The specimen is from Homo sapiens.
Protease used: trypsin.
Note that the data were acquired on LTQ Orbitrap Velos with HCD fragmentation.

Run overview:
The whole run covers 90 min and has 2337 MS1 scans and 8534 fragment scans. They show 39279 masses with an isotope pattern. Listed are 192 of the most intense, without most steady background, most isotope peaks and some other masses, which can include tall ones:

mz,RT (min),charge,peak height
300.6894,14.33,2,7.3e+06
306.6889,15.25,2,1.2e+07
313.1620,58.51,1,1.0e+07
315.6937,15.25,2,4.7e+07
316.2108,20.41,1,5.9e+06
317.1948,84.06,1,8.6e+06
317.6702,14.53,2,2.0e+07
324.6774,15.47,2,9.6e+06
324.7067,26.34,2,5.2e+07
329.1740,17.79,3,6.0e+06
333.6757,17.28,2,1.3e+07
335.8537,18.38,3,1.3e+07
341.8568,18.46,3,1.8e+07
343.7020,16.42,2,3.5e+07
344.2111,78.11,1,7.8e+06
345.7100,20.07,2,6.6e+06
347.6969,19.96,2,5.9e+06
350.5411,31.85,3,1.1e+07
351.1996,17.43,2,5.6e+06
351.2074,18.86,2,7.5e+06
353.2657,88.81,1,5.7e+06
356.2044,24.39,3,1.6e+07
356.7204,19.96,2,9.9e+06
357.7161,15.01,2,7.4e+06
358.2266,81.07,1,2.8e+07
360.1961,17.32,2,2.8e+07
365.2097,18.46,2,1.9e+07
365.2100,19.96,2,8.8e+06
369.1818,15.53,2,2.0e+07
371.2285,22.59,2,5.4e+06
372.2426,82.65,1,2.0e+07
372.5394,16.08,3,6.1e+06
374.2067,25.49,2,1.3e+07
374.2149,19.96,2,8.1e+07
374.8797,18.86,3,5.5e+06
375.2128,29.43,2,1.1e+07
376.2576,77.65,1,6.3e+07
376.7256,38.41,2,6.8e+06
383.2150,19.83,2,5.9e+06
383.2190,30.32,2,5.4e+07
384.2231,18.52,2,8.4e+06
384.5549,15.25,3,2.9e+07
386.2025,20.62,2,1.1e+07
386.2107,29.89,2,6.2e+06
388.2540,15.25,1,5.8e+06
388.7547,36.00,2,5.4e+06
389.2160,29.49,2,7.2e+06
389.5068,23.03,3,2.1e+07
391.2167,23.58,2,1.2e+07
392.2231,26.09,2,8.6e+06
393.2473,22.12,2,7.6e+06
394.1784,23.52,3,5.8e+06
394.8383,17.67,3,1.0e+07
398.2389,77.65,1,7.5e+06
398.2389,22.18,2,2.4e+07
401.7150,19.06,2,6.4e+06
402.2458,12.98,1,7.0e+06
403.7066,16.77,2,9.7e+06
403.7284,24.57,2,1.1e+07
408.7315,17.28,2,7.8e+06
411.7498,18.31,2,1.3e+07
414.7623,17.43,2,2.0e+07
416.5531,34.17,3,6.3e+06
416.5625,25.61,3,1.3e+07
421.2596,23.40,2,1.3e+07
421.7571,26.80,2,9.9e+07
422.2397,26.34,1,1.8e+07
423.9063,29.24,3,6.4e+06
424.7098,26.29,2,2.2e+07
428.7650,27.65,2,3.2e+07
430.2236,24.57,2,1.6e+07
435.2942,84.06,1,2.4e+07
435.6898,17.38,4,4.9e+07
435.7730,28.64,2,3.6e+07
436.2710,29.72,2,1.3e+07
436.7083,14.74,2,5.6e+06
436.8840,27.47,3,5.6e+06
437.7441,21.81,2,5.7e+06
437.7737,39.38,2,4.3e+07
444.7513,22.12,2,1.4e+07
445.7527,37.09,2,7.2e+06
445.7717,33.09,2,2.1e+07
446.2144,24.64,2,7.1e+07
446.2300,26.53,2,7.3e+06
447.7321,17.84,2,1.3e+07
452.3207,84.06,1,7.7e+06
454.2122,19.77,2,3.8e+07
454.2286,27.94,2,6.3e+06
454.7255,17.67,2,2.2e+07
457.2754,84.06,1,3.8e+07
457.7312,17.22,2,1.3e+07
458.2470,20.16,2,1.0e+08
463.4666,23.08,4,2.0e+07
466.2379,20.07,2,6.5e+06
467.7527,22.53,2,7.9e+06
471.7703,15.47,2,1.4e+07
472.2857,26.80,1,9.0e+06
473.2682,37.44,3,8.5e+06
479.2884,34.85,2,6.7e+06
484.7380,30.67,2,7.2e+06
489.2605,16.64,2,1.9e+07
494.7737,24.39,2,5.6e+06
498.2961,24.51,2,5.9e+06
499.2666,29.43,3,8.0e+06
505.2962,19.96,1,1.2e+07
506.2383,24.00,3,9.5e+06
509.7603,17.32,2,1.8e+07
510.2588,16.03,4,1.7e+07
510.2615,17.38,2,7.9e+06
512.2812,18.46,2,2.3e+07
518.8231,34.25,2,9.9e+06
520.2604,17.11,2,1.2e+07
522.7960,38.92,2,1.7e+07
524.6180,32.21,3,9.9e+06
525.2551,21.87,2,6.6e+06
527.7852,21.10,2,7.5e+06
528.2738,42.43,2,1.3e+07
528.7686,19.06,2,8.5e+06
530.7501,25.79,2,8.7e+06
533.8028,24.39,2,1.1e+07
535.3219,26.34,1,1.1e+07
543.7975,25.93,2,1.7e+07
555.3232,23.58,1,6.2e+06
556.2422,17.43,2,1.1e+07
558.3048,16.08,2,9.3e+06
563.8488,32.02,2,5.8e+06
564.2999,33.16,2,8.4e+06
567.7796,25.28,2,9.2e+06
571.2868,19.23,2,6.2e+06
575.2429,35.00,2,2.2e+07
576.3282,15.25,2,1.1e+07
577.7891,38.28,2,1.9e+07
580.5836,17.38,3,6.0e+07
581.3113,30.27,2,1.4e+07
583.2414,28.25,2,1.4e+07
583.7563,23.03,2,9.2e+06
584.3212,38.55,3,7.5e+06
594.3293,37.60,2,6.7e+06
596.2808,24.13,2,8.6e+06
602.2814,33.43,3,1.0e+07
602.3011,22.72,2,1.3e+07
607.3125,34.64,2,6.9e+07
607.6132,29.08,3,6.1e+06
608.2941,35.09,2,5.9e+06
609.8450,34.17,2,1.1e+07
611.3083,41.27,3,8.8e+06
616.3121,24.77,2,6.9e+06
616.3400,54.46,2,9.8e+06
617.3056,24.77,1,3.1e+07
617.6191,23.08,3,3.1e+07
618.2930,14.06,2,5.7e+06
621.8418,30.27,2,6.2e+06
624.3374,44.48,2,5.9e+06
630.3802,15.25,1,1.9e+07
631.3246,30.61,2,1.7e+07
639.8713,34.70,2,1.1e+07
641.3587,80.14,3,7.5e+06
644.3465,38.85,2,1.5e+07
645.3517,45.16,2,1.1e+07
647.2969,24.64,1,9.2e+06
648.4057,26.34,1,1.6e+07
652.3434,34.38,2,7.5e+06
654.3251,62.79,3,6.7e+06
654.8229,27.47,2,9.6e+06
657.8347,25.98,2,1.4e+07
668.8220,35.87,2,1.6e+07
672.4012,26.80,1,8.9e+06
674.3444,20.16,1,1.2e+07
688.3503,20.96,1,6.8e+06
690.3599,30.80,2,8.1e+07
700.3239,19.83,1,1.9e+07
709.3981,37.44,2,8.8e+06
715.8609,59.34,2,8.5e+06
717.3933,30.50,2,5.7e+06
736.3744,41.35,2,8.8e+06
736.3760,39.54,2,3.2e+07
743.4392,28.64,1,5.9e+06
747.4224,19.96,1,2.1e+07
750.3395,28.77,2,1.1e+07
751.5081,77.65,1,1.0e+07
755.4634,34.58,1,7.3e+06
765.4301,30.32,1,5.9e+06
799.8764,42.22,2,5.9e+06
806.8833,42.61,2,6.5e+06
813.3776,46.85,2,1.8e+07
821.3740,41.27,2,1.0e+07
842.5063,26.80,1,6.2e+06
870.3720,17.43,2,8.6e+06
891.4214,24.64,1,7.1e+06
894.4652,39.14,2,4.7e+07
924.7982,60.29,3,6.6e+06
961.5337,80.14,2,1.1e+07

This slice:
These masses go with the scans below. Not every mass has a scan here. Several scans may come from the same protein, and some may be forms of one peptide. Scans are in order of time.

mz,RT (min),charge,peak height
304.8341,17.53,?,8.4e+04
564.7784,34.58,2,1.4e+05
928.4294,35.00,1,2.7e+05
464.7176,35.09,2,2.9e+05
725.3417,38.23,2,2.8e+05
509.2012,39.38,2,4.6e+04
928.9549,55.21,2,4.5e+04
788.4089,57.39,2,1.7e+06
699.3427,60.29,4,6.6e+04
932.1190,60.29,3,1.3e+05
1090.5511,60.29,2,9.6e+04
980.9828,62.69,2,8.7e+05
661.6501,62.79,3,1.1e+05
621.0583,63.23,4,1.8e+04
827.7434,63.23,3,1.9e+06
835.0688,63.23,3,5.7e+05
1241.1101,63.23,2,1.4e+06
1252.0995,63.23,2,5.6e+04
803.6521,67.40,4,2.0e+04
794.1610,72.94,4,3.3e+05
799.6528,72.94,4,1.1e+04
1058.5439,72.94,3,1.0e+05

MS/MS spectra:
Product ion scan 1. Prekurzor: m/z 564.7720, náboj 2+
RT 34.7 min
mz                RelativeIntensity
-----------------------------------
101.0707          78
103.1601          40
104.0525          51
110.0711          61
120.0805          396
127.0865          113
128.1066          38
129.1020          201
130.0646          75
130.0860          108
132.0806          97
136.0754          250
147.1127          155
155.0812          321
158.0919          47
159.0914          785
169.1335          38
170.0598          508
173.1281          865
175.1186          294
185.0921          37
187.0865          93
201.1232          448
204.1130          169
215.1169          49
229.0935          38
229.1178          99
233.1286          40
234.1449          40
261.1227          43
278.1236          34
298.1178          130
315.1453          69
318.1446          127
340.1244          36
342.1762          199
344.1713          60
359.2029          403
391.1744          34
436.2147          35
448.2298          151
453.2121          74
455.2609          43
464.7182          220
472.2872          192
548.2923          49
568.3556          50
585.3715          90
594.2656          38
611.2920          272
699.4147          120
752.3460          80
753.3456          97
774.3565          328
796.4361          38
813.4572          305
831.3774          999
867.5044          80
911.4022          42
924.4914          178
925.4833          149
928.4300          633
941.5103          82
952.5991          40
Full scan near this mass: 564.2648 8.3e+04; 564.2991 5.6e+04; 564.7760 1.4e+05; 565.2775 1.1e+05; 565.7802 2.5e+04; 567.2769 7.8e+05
Labelled peaks:
* 127.0865 = int(PG-28)
* 136.0754 = Imm-Y
* 155.0812 = int(PG)
* 158.0919 = y1-17
* 159.0914 = Imm-W
* 173.1281 = a2
* 175.1186 = y1
* 201.1232 = b2
* 318.1446 = int(PGY)
* 344.1713 = y2-17
* 448.2298 = y3
* 464.7182 = y7(2+)
* 594.2656 = y4-17
* 611.2920 = y4
* 774.3565 = y5
* 831.3774 = y6
* 911.4022 = y7-17
* 928.4300 = y7
Candidate sequences: {"TVPGYYSWR": 0.90}

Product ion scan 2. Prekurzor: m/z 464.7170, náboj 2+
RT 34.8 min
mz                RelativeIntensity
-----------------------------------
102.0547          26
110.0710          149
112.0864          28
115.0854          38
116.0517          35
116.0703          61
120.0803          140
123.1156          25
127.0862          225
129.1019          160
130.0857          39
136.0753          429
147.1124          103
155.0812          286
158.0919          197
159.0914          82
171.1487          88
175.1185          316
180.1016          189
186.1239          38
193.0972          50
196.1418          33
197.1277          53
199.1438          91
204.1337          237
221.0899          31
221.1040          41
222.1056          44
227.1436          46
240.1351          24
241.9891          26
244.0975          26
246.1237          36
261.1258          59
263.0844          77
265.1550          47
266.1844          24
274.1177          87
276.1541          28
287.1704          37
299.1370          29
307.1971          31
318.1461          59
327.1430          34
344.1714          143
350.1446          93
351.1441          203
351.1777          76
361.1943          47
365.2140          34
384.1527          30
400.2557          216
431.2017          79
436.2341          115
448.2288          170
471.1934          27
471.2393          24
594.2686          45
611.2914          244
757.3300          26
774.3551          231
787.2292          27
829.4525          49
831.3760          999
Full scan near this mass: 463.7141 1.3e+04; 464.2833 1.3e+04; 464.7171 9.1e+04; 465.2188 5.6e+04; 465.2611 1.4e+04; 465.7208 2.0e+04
Against scan 1, the neutral mass is about 200.11 Da lighter. Recurring here: scan 1's y1, y3, y4, y5 and y6.
Labelled peaks:
* 112.0864 = Imm-R-17
* 127.0862 = a2
* 136.0753 = Imm-Y
* 155.0812 = b2
* 158.0919 = y1-17
* 159.0914 = Imm-W
* 175.1185 = y1
* 193.0972 = int(GY-28)
* 221.0899 = int(GY)
* 246.1237 = int(SW-28)
* 274.1177 = int(SW)
* 318.1461 = b3
* 344.1714 = y2-17
* 361.1943 = y2
* 384.1527 = int(GYY)
* 431.2017 = y3-17
* 448.2288 = y3
* 594.2686 = y4-17
* 611.2914 = y4
* 757.3300 = y5-17
* 774.3551 = y5
* 831.3760 = y6
Candidate sequences: {"PGYYSWR": 0.99}

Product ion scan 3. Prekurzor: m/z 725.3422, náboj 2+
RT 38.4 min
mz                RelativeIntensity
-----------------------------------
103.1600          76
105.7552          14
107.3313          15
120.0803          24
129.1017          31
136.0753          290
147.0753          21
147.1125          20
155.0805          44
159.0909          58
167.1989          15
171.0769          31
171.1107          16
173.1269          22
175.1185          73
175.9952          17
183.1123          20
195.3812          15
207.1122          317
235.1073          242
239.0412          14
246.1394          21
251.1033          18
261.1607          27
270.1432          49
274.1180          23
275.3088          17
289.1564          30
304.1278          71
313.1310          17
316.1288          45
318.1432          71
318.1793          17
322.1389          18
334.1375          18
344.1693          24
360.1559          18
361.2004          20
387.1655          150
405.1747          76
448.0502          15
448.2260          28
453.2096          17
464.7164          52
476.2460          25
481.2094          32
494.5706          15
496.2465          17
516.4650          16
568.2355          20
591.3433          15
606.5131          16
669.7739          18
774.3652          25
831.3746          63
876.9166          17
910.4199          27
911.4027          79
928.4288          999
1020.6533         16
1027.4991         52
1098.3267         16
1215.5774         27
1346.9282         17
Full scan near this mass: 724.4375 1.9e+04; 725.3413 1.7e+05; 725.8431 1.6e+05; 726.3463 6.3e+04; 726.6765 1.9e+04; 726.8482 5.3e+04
Against scan 1, this peptide measures about 321.14 Da heavier. Recurring here: scan 1's y1, y3, y5, y6, y7 and y7(2+).
Labelled peaks:
* 136.0753 = Imm-Y
* 155.0805 = int(PG)
* 159.0909 = Imm-W
* 175.1185 = y1
* 207.1122 = a2
* 235.1073 = b2
* 251.1033 = int(YS)
* 274.1180 = int(SW)
* 304.1278 = b3-18
* 318.1432 = int(PGY)
* 322.1389 = b3
* 344.1693 = y2-17
* 361.2004 = y2
* 405.1747 = b4-18
* 448.2260 = y3
* 464.7164 = y7(2+)
* 481.2094 = int(PGYY)
* 568.2355 = int(PGYYS)
* 774.3652 = y5
* 831.3746 = y6
* 910.4199 = y7-18
* 911.4027 = y7-17
* 928.4288 = y7
* 1027.4991 = y8
* 1215.5774 = y10
Candidate sequences: {"AYSTVPGYYSWR": 0.99}

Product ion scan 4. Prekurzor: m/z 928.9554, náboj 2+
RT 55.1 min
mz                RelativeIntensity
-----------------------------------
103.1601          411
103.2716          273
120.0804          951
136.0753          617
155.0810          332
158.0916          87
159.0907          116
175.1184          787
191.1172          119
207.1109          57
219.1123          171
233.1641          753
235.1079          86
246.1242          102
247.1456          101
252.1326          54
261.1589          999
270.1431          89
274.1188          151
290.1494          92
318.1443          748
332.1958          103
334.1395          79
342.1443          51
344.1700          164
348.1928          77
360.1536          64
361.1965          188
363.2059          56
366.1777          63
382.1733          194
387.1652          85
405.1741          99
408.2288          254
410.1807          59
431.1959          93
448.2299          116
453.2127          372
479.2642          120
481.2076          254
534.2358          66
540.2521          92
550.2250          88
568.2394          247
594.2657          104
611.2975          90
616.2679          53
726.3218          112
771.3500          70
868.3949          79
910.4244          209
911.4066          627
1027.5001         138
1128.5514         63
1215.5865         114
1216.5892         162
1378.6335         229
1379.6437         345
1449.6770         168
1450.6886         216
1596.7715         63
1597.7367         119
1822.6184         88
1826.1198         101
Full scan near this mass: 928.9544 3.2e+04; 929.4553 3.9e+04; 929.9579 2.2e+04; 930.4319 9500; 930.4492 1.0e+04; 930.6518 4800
Compared with scan 3, this peptide measures about 407.23 Da heavier. The peaks in common include that scan's y1, y2, y3, y8 and y10.
Labelled peaks:
* 120.0804 = Imm-F
* 136.0753 = Imm-Y
* 155.0810 = int(PG)
* 158.0916 = y1-17
* 159.0907 = Imm-W
* 175.1184 = y1
* 191.1172 = int(FA-28)
* 207.1109 = int(AY-28)
* 219.1123 = int(FA)
* 233.1641 = a2
* 235.1079 = int(AY)
* 246.1242 = int(SW-28)
* 261.1589 = b2
* 274.1188 = int(SW)
* 318.1443 = int(PGY)
* 332.1958 = int(LFA)
* 344.1700 = y2-17
* 361.1965 = y2
* 382.1733 = int(FAY)
* 408.2288 = b3
* 431.1959 = y3-17
* 448.2299 = y3
* 479.2642 = b4
* 481.2076 = int(PGYY)
* 568.2394 = int(PGYYS)
* 594.2657 = y4-17
* 611.2975 = y4
* 910.4244 = y7-18
* 911.4066 = y7-17
* 1027.5001 = y8
* 1128.5514 = y9
* 1215.5865 = y10
* 1216.5892 = y10 iso1
* 1378.6335 = y11
* 1379.6437 = y11 iso1
* 1449.6770 = y12
* 1450.6886 = y12 iso1
* 1596.7715 = y13
Candidate sequences: {"FLFAYSTVPGYYSWR": 0.99}

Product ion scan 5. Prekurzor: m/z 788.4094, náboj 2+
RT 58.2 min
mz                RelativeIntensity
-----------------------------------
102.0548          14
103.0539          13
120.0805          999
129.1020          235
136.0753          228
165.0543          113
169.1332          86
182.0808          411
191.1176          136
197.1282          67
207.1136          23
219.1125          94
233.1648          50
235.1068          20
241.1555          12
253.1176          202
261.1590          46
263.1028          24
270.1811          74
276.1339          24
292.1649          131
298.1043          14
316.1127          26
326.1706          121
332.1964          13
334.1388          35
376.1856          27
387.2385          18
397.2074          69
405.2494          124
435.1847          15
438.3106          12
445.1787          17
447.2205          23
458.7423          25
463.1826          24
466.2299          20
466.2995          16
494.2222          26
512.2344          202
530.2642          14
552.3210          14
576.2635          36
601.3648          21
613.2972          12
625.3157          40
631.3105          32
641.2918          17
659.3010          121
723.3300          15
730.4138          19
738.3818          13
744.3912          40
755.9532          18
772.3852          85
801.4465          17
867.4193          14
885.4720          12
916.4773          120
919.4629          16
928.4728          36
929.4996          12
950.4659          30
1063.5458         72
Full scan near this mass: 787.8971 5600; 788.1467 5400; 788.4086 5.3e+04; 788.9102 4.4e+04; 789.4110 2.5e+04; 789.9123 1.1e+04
Labelled peaks:
* 102.0548 = Imm-E
* 120.0805 = Imm-F
* 136.0753 = Imm-Y
* 169.1332 = int(PV-28)
* 182.0808 = y1
* 191.1176 = int(FA-28)
* 197.1282 = int(PV)
* 219.1125 = int(FA)
* 233.1648 = int(FL-28)
* 235.1068 = y2-18
* 253.1176 = y2
* 261.1590 = int(FL)
* 263.1028 = int(DF)
* 292.1649 = b2
* 298.1043 = int(EAD-18)
* 316.1127 = int(EAD)
* 326.1706 = int(PVE)
* 332.1964 = int(LFA)
* 334.1388 = int(ADF)
* 376.1856 = int(DFL)
* 387.2385 = b3-18
* 397.2074 = int(PVEA)
* 405.2494 = b3
* 447.2205 = int(ADFL)
* 458.7423 = b8(2+)
* 463.1826 = int(EADF)
* 512.2344 = int(PVEAD)
* 601.3648 = b5
* 659.3010 = int(PVEADF)
* 730.4138 = b6
* 801.4465 = b7
* 916.4773 = b8
* 1063.5458 = b9
Candidate sequences: {"YKIPVEADFLFAY": 0.99}

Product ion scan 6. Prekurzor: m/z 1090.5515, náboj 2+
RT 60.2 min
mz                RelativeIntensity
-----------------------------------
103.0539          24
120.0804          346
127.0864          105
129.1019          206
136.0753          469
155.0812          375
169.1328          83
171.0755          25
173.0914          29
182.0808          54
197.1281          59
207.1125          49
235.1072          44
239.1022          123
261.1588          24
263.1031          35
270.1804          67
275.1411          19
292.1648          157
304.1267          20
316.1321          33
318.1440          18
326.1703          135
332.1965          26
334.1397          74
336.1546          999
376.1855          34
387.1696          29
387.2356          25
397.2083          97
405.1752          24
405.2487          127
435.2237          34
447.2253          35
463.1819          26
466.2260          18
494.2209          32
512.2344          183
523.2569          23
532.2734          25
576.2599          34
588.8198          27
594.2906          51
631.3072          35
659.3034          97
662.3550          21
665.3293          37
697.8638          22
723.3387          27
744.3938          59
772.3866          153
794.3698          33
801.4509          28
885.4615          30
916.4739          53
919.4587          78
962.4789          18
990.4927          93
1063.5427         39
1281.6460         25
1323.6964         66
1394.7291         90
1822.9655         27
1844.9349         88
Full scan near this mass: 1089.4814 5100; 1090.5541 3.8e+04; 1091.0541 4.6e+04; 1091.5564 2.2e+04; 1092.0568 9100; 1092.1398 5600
Compared with scan 5, this peptide measures about 604.28 Da heavier. Recurring here: that scan's b2, b3, b7, b8, b9 and y1.
Labelled peaks:
* 120.0804 = Imm-F
* 127.0864 = int(PG-28)
* 136.0753 = Imm-Y
* 155.0812 = int(PG)
* 169.1328 = int(PV-28)
* 182.0808 = y1
* 197.1281 = int(PV)
* 207.1125 = int(AY-28)
* 235.1072 = int(AY)
* 239.1022 = y2
* 261.1588 = int(FL)
* 263.1031 = int(DF)
* 275.1411 = b2-17
* 292.1648 = b2
* 318.1440 = y3-18
* 326.1703 = int(PVE)
* 332.1965 = int(LFA)
* 334.1397 = int(ADF)
* 336.1546 = y3
* 376.1855 = int(DFL)
* 387.2356 = b3-18
* 397.2083 = int(PVEA)
* 405.2487 = b3
* 435.2237 = y4
* 447.2253 = int(ADFL)
* 463.1819 = int(EADF)
* 512.2344 = int(PVEAD)
* 523.2569 = int(DFLF)
* 532.2734 = b9(2+)
* 588.8198 = b10(2+)
* 659.3034 = int(PVEADF)
* 662.3550 = b11(2+)
* 697.8638 = b12(2+)
* 801.4509 = b7
* 916.4739 = b8
* 1063.5427 = b9
* 1323.6964 = b11
* 1394.7291 = b12
* 1844.9349 = b16
Candidate sequences: {"YKIPVEADFLFAYSTVPGY": 0.99}

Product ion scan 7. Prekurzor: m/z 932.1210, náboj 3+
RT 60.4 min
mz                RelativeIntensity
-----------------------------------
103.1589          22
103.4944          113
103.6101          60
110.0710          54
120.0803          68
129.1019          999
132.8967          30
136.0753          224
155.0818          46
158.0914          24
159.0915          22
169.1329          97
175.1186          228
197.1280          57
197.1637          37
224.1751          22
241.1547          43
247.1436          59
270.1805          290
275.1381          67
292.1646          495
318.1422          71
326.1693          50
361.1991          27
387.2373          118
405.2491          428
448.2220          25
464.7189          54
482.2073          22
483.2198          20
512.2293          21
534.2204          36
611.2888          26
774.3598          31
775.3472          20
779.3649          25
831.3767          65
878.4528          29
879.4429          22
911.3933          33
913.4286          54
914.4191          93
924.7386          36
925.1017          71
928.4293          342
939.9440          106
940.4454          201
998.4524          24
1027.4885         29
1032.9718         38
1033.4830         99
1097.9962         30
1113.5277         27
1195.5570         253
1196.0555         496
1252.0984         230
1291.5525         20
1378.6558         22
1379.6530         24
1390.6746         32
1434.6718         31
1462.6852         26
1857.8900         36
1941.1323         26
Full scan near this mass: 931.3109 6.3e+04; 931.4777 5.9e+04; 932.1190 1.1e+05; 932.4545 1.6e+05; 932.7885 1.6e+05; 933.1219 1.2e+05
Against scan 4, the neutral mass is about 937.44 Da heavier. The peaks in common include scan 4's y1, y2, y4 and y8.
Labelled peaks:
* 120.0803 = Imm-F
* 136.0753 = Imm-Y
* 155.0818 = int(PG)
* 158.0914 = y1-17
* 159.0915 = Imm-W
* 169.1329 = int(PV-28)
* 175.1186 = y1
* 197.1280 = int(PV)
* 275.1381 = b2-17
* 292.1646 = b2
* 318.1422 = int(PGY)
* 326.1693 = int(PVE)
* 361.1991 = y2
* 387.2373 = b3-18
* 405.2491 = b3
* 464.7189 = y7(2+)
* 611.2888 = y4
* 774.3598 = y5
* 831.3767 = y6
* 928.4293 = y7
* 1027.4885 = y8
* 1032.9718 = y17(2+)
* 1195.5570 = y20(2+)
* 1196.0555 = y20(2+) iso1
* 1252.0984 = y21(2+)
Candidate sequences: {"YKIPVEADFLFAYSTVPGYYSWR + a sodium ion in place of a proton (+21.982 Da) (site open)": 0.90}

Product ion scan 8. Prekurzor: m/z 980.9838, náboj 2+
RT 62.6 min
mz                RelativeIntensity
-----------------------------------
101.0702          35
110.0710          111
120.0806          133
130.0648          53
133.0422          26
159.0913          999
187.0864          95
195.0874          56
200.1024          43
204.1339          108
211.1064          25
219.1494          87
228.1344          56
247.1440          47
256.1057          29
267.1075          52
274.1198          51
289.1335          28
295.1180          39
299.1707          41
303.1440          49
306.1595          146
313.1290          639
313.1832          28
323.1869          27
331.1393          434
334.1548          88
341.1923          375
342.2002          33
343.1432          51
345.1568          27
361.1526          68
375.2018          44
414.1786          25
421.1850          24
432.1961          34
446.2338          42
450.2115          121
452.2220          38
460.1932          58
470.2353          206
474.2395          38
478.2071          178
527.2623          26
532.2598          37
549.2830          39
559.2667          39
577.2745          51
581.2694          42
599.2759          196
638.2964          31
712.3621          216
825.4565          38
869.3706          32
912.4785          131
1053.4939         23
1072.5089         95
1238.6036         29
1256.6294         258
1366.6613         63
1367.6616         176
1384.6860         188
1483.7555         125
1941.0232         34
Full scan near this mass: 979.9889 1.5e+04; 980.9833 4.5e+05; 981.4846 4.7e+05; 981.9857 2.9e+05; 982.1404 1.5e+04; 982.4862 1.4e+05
Labelled peaks:
* 101.0702 = Imm-Q
* 110.0710 = Imm-H
* 120.0806 = Imm-F
* 133.0422 = Imm-C(cam)
* 159.0913 = Imm-W
* 195.0874 = int(HG)
* 200.1024 = int(QA)
* 204.1339 = y2
* 219.1494 = int(FV-28)
* 228.1344 = int(VQ)
* 247.1440 = int(FV)
* 256.1057 = int(SW-18)
* 267.1075 = int(EH)
* 274.1198 = int(SW)
* 299.1707 = int(VQA)
* 303.1440 = a3
* 306.1595 = int(WF-28)
* 313.1290 = b3-18
* 331.1393 = b3
* 334.1548 = int(WF)
* 341.1923 = y3
* 343.1432 = int(LC[Carbamidomethyl]S-18)
* 345.1568 = int(ALC[Carbamidomethyl])
* 361.1526 = int(LC[Carbamidomethyl]S)
* 375.2018 = int(FVQ)
* 421.1850 = int(SWF)
* 450.2115 = a4
* 452.2220 = y4-18
* 460.1932 = b4-18
* 470.2353 = y4
* 474.2395 = int(LC[Carbamidomethyl]SI)
* 478.2071 = b4
* 549.2830 = a5
* 559.2667 = b5-18
* 577.2745 = b5
* 581.2694 = y5-18
* 599.2759 = y5
* 712.3621 = y6
* 912.4785 = y8
* 1072.5089 = y9
* 1256.6294 = y11
* 1367.6616 = y12-17
* 1384.6860 = y12
* 1483.7555 = y13
Candidate sequences: {"GSWFVQALC[Carbamidomethyl]SILEEHGK": 0.99}

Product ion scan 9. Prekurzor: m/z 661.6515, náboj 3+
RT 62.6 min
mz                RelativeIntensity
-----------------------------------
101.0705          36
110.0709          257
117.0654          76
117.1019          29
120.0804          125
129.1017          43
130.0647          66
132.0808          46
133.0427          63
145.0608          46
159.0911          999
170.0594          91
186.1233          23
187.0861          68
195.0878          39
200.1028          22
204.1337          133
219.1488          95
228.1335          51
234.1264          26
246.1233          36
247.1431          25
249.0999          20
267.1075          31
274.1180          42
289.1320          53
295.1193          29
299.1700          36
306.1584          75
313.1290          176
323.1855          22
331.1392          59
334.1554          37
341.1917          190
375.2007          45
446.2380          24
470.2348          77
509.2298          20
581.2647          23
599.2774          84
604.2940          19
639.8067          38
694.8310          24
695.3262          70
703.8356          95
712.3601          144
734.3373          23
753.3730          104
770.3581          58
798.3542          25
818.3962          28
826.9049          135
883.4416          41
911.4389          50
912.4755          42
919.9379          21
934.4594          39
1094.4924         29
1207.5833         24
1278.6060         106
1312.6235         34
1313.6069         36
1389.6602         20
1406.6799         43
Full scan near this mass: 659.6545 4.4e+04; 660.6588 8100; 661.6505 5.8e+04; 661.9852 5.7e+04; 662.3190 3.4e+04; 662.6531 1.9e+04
Against scan 8, the neutral mass is about 21.98 Da heavier. The peaks in common include scan 8's b3, y2, y3 and y4. Moved by the same mass: scan 8's y6 to 734.3373, y8 to 934.4594, y9 to 1094.4924, y11 to 1278.6060, y12 to 1406.6799.
Labelled peaks:
* 101.0705 = Imm-Q
* 110.0709 = Imm-H
* 117.0654 = a2
* 120.0804 = Imm-F
* 129.1017 = y1-18
* 133.0427 = Imm-C(cam)
* 145.0608 = b2
* 159.0911 = Imm-W
* 186.1233 = y2-18
* 195.0878 = int(HG)
* 200.1028 = int(QA)
* 204.1337 = y2
* 219.1488 = int(FV-28)
* 228.1335 = int(VQ)
* 246.1233 = int(SW-28)
* 247.1431 = int(FV)
* 249.0999 = int(EH-18)
* 267.1075 = int(EH)
* 274.1180 = int(SW)
* 299.1700 = int(VQA)
* 306.1584 = int(WF-28)
* 313.1290 = b3-18
* 331.1392 = b3
* 334.1554 = int(WF)
* 341.1917 = y3
* 375.2007 = int(FVQ)
* 446.2380 = int(FVQA)
* 470.2348 = y4
* 604.2940 = y10(2+)
* 639.8067 = y11(2+)
* 694.8310 = y12-18(2+)
* 695.3262 = y12-17(2+)
* 703.8356 = y12(2+)
* 734.3373 = y6
* 753.3730 = y13(2+)
* 818.3962 = y14-17(2+)
* 826.9049 = y14(2+)
* 911.4389 = y15-17(2+)
* 919.9379 = y15(2+)
* 934.4594 = y8
* 1094.4924 = y9
* 1207.5833 = y10
* 1278.6060 = y11
* 1389.6602 = y12-17
* 1406.6799 = y12
Candidate sequences: {"GSWFVQALC[Carbamidomethyl]SILEEHGK + a sodium ion in place of a proton (+21.982 Da) (site open)": 0.90}

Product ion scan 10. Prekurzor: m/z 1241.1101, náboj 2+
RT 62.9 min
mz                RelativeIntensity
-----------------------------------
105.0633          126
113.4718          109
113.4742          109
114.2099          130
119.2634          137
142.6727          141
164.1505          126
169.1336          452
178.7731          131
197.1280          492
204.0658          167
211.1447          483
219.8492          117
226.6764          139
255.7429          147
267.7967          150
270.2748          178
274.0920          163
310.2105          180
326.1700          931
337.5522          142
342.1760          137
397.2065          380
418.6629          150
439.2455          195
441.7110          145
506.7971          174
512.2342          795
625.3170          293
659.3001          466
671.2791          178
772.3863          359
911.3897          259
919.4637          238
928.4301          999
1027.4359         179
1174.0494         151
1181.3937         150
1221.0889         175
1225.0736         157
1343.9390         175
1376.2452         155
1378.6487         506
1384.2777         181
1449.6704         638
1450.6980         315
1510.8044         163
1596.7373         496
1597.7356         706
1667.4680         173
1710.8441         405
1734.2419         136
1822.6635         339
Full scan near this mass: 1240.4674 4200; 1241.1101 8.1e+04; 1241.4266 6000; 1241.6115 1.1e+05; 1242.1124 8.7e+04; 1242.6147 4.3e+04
Against scan 4, this peptide measures about 624.31 Da heavier. Recurring here: scan 4's y11, y12 and y13.
Labelled peaks:
* 211.1447 = b2
* 310.2105 = b3
* 326.1700 = int(PVE)
* 397.2065 = int(PVEA)
* 512.2342 = int(PVEAD)
* 625.3170 = b6
* 659.3001 = int(PVEADF)
* 772.3863 = b7
* 911.3897 = y7-17
* 928.4301 = y7
* 1378.6487 = y11
* 1449.6704 = y12
* 1596.7373 = y13
* 1597.7356 = y13 iso1
Candidate sequences: {"IPVEADFLFAYSTVPGYYSWR": 0.90}

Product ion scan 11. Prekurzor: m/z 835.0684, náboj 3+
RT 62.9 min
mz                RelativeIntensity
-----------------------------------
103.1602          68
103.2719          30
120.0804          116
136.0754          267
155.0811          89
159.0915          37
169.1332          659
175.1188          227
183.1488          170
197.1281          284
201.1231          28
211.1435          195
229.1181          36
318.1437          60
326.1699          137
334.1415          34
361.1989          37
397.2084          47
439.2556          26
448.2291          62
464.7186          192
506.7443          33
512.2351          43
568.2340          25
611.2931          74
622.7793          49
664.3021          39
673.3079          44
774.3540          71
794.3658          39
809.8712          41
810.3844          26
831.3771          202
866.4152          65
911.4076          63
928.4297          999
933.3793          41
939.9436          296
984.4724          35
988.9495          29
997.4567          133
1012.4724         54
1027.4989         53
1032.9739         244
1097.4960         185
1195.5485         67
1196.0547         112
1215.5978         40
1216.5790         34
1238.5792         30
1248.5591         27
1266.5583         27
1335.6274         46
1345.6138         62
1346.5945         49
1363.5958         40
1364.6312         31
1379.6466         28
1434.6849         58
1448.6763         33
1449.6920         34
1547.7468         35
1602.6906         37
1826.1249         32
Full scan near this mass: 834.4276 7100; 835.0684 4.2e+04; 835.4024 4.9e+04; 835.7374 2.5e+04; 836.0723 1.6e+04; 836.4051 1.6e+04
Labelled peaks: none made
Candidate sequences: no reliable match

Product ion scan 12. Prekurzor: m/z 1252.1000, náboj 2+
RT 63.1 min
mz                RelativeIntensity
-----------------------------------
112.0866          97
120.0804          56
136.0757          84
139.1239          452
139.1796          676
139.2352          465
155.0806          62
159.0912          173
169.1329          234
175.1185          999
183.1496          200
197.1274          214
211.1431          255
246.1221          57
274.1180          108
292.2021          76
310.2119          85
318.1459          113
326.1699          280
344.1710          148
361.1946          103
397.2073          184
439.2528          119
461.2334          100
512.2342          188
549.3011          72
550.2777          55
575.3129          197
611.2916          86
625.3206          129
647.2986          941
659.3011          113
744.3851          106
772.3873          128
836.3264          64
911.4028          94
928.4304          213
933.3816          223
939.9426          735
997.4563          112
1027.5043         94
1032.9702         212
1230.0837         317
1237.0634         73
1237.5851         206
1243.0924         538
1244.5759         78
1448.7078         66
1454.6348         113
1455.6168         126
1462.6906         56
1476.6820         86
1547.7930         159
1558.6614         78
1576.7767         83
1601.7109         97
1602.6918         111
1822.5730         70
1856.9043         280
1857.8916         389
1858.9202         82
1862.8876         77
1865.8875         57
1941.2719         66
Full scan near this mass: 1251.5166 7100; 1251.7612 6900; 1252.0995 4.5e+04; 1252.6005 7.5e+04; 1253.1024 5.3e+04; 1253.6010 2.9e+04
Labelled peaks: none made
Candidate sequences: no reliable match

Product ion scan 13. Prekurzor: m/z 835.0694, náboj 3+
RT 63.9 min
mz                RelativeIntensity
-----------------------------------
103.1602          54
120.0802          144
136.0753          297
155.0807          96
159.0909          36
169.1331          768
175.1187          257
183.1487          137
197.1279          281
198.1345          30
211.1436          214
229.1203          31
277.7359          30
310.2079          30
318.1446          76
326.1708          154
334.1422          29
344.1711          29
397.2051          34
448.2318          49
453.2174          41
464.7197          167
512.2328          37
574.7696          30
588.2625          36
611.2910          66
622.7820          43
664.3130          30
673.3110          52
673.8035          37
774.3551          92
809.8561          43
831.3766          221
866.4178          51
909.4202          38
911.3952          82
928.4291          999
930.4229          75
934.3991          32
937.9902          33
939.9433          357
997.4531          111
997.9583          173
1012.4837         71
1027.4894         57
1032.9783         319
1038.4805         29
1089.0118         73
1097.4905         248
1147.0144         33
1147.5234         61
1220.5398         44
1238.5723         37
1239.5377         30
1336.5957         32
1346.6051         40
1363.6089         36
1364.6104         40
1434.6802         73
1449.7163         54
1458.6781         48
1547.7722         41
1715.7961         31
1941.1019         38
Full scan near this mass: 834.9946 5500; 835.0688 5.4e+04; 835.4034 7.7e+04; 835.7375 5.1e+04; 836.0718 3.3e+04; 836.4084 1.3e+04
Labelled peaks: none made
Candidate sequences: no reliable match

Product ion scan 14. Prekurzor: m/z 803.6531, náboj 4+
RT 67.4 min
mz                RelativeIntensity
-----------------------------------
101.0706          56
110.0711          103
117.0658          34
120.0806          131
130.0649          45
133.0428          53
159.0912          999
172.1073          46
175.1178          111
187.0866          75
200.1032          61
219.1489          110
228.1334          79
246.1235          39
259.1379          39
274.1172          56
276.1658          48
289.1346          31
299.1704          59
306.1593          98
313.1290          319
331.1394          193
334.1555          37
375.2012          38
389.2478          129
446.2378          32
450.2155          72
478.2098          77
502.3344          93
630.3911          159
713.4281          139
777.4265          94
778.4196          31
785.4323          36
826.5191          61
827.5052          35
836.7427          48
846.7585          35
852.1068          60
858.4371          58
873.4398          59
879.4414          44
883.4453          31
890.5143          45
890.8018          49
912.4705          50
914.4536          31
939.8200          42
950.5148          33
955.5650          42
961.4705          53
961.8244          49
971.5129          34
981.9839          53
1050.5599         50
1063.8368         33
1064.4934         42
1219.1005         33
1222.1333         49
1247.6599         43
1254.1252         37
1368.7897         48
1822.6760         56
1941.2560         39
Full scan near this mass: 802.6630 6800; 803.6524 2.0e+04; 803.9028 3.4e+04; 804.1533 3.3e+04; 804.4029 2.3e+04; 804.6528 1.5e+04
Labelled peaks:
* 101.0706 = Imm-Q
* 110.0711 = Imm-H
* 117.0658 = a2
* 120.0806 = Imm-F
* 133.0428 = Imm-C(cam)
* 159.0912 = Imm-W
* 172.1073 = int(QA-28)
* 175.1178 = y1
* 200.1032 = int(QA)
* 228.1334 = int(VQ)
* 246.1235 = int(SW-28)
* 259.1379 = y2-17
* 274.1172 = int(SW)
* 276.1658 = y2
* 299.1704 = int(VQA)
* 306.1593 = int(WF-28)
* 313.1290 = b3-18
* 331.1394 = b3
* 334.1555 = int(WF)
* 375.2012 = int(FVQ)
* 389.2478 = y3
* 446.2378 = int(FVQA)
* 450.2155 = a4
* 478.2098 = b4
* 502.3344 = y4
* 630.3911 = y5
* 713.4281 = y6-64
* 777.4265 = y6
* 785.4323 = y13(2+)
* 890.5143 = y7
* 981.9839 = y16(2+)
* 1222.1333 = y21-64(2+)
* 1247.6599 = y10
* 1254.1252 = y21(2+)
Candidate sequences: {"GSWFVQALC[Carbamidomethyl]SILEEHGKDLEIM[Oxidation]QILTR plus a sodium ion in place of a proton (+21.982 Da), site not determined": 0.90}

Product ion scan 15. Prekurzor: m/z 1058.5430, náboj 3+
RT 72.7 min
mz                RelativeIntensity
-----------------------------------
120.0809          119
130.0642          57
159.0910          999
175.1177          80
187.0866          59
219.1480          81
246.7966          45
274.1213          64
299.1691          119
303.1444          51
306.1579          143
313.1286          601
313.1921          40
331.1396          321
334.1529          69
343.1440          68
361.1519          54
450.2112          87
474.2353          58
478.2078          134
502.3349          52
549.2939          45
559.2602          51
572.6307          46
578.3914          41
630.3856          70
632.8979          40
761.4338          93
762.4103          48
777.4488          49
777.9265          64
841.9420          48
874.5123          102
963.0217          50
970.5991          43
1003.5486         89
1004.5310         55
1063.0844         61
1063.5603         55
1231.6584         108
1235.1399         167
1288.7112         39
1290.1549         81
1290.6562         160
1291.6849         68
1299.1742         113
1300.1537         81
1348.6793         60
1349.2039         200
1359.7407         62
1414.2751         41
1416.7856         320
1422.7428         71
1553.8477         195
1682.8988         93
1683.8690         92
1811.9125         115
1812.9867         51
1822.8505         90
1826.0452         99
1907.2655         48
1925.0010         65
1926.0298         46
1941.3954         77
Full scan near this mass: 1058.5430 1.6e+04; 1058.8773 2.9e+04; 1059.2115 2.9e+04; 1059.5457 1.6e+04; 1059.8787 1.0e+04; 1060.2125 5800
Compared with scan 8, the neutral mass is about 1212.65 Da heavier. The peaks in common include that scan's b3 and b4. Shifted by that mass: scan 8's y2 to 1416.7856 (y12 here), y3 to 1553.8477 (y13 here), y4 to 1682.8988 (y14 here), y5 to 1811.9125 (y15 here), y6 to 1925.0010 (y16 here).
Labelled peaks:
* 120.0809 = Imm-F
* 159.0910 = Imm-W
* 175.1177 = y1
* 274.1213 = int(LC[Carbamidomethyl])
* 299.1691 = int(VQA)
* 303.1444 = a3
* 306.1579 = int(WF-28)
* 313.1286 = b3-18
* 331.1396 = b3
* 334.1529 = int(WF)
* 343.1440 = int(LC[Carbamidomethyl]S-18)
* 361.1519 = int(LC[Carbamidomethyl]S)
* 450.2112 = a4
* 474.2353 = int(LC[Carbamidomethyl]SI)
* 478.2078 = b4
* 502.3349 = y4
* 559.2602 = b5-18
* 630.3856 = y5
* 761.4338 = y6
* 841.9420 = y14(2+)
* 874.5123 = y7
* 963.0217 = y16(2+)
* 1003.5486 = y8
* 1063.0844 = y18(2+)
* 1231.6584 = y10
* 1235.1399 = y21(2+)
* 1290.1549 = y22-18(2+)
* 1290.6562 = y22-17(2+)
* 1299.1742 = y22(2+)
* 1359.7407 = y11
* 1416.7856 = y12
* 1553.8477 = y13
* 1682.8988 = y14
* 1811.9125 = y15
* 1925.0010 = y16
Candidate sequences: {"GSWFVQALC[Carbamidomethyl]SILEEHGKDLEIMQILTR": 0.99}

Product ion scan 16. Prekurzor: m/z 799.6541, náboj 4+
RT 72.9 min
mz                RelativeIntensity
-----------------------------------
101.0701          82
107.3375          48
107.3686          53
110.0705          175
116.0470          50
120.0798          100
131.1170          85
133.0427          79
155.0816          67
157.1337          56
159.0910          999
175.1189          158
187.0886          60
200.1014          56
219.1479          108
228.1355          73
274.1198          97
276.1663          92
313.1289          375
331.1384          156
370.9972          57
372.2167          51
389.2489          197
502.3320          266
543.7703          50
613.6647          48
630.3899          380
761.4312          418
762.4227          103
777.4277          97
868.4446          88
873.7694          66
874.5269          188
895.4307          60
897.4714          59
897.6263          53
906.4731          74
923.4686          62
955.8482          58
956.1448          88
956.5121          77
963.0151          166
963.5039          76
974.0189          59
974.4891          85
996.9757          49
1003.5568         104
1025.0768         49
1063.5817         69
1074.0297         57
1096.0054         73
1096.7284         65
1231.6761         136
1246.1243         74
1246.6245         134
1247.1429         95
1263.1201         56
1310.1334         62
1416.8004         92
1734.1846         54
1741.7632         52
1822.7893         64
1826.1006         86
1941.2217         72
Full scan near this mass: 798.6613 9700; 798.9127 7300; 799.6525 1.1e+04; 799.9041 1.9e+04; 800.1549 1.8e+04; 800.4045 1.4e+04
Labelled peaks: none made
Candidate sequences: no reliable match

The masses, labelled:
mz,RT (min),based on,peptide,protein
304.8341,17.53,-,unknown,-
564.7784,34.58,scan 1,TVPGYYSWR,CASP7
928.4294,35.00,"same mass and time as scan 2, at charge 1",PGYYSWR,CASP7 (or a close relative)
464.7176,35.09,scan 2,PGYYSWR,CASP7 (or a close relative)
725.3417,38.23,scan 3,AYSTVPGYYSWR,CASP7
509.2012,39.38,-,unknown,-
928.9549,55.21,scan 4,FLFAYSTVPGYYSWR,CASP7
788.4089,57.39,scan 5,YKIPVEADFLFAY,CASP7
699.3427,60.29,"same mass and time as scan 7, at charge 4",YKIPVEADFLFAYSTVPGYYSWR + a sodium ion in place of a proton (+21.982 Da) (site open),CASP7
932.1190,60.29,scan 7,"YKIPVEADFLFAYSTVPGYYSWR, carrying a sodium ion in place of a proton (+21.982 Da) at an undetermined site",CASP7
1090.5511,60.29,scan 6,YKIPVEADFLFAYSTVPGY,CASP7
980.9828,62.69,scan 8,GSWFVQALC[Carbamidomethyl]SILEEHGK,CASP7
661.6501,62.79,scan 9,"GSWFVQALC[Carbamidomethyl]SILEEHGK and a sodium ion in place of a proton (+21.982 Da), position not fixed by the fragments",CASP7
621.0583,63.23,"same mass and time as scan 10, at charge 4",IPVEADFLFAYSTVPGYYSWR,CASP7
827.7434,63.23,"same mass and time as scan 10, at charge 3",IPVEADFLFAYSTVPGYYSWR,CASP7
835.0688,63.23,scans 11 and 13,unknown,-
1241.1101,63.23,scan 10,IPVEADFLFAYSTVPGYYSWR,CASP7
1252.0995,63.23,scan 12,unknown,-
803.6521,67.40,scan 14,GSWFVQALC[Carbamidomethyl]SILEEHGKDLEIM[Oxidation]QILTR with a sodium ion in place of a proton (+21.982 Da) (unlocalised),CASP7
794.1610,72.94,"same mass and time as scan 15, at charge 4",GSWFVQALC[Carbamidomethyl]SILEEHGKDLEIMQILTR,CASP7
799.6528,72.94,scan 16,unknown,-
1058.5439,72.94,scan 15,GSWFVQALC[Carbamidomethyl]SILEEHGKDLEIMQILTR,CASP7

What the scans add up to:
- Scans 1, 2, 3, 4, 5, 6, 7, 8, 9, 10, 14 and 15: 10 peptides of Caspase-7 (CASP7, P55210). These scans cover residues 211-233 and 238-264 of its 303 residues. 1 of the peptides could also come from a close relative.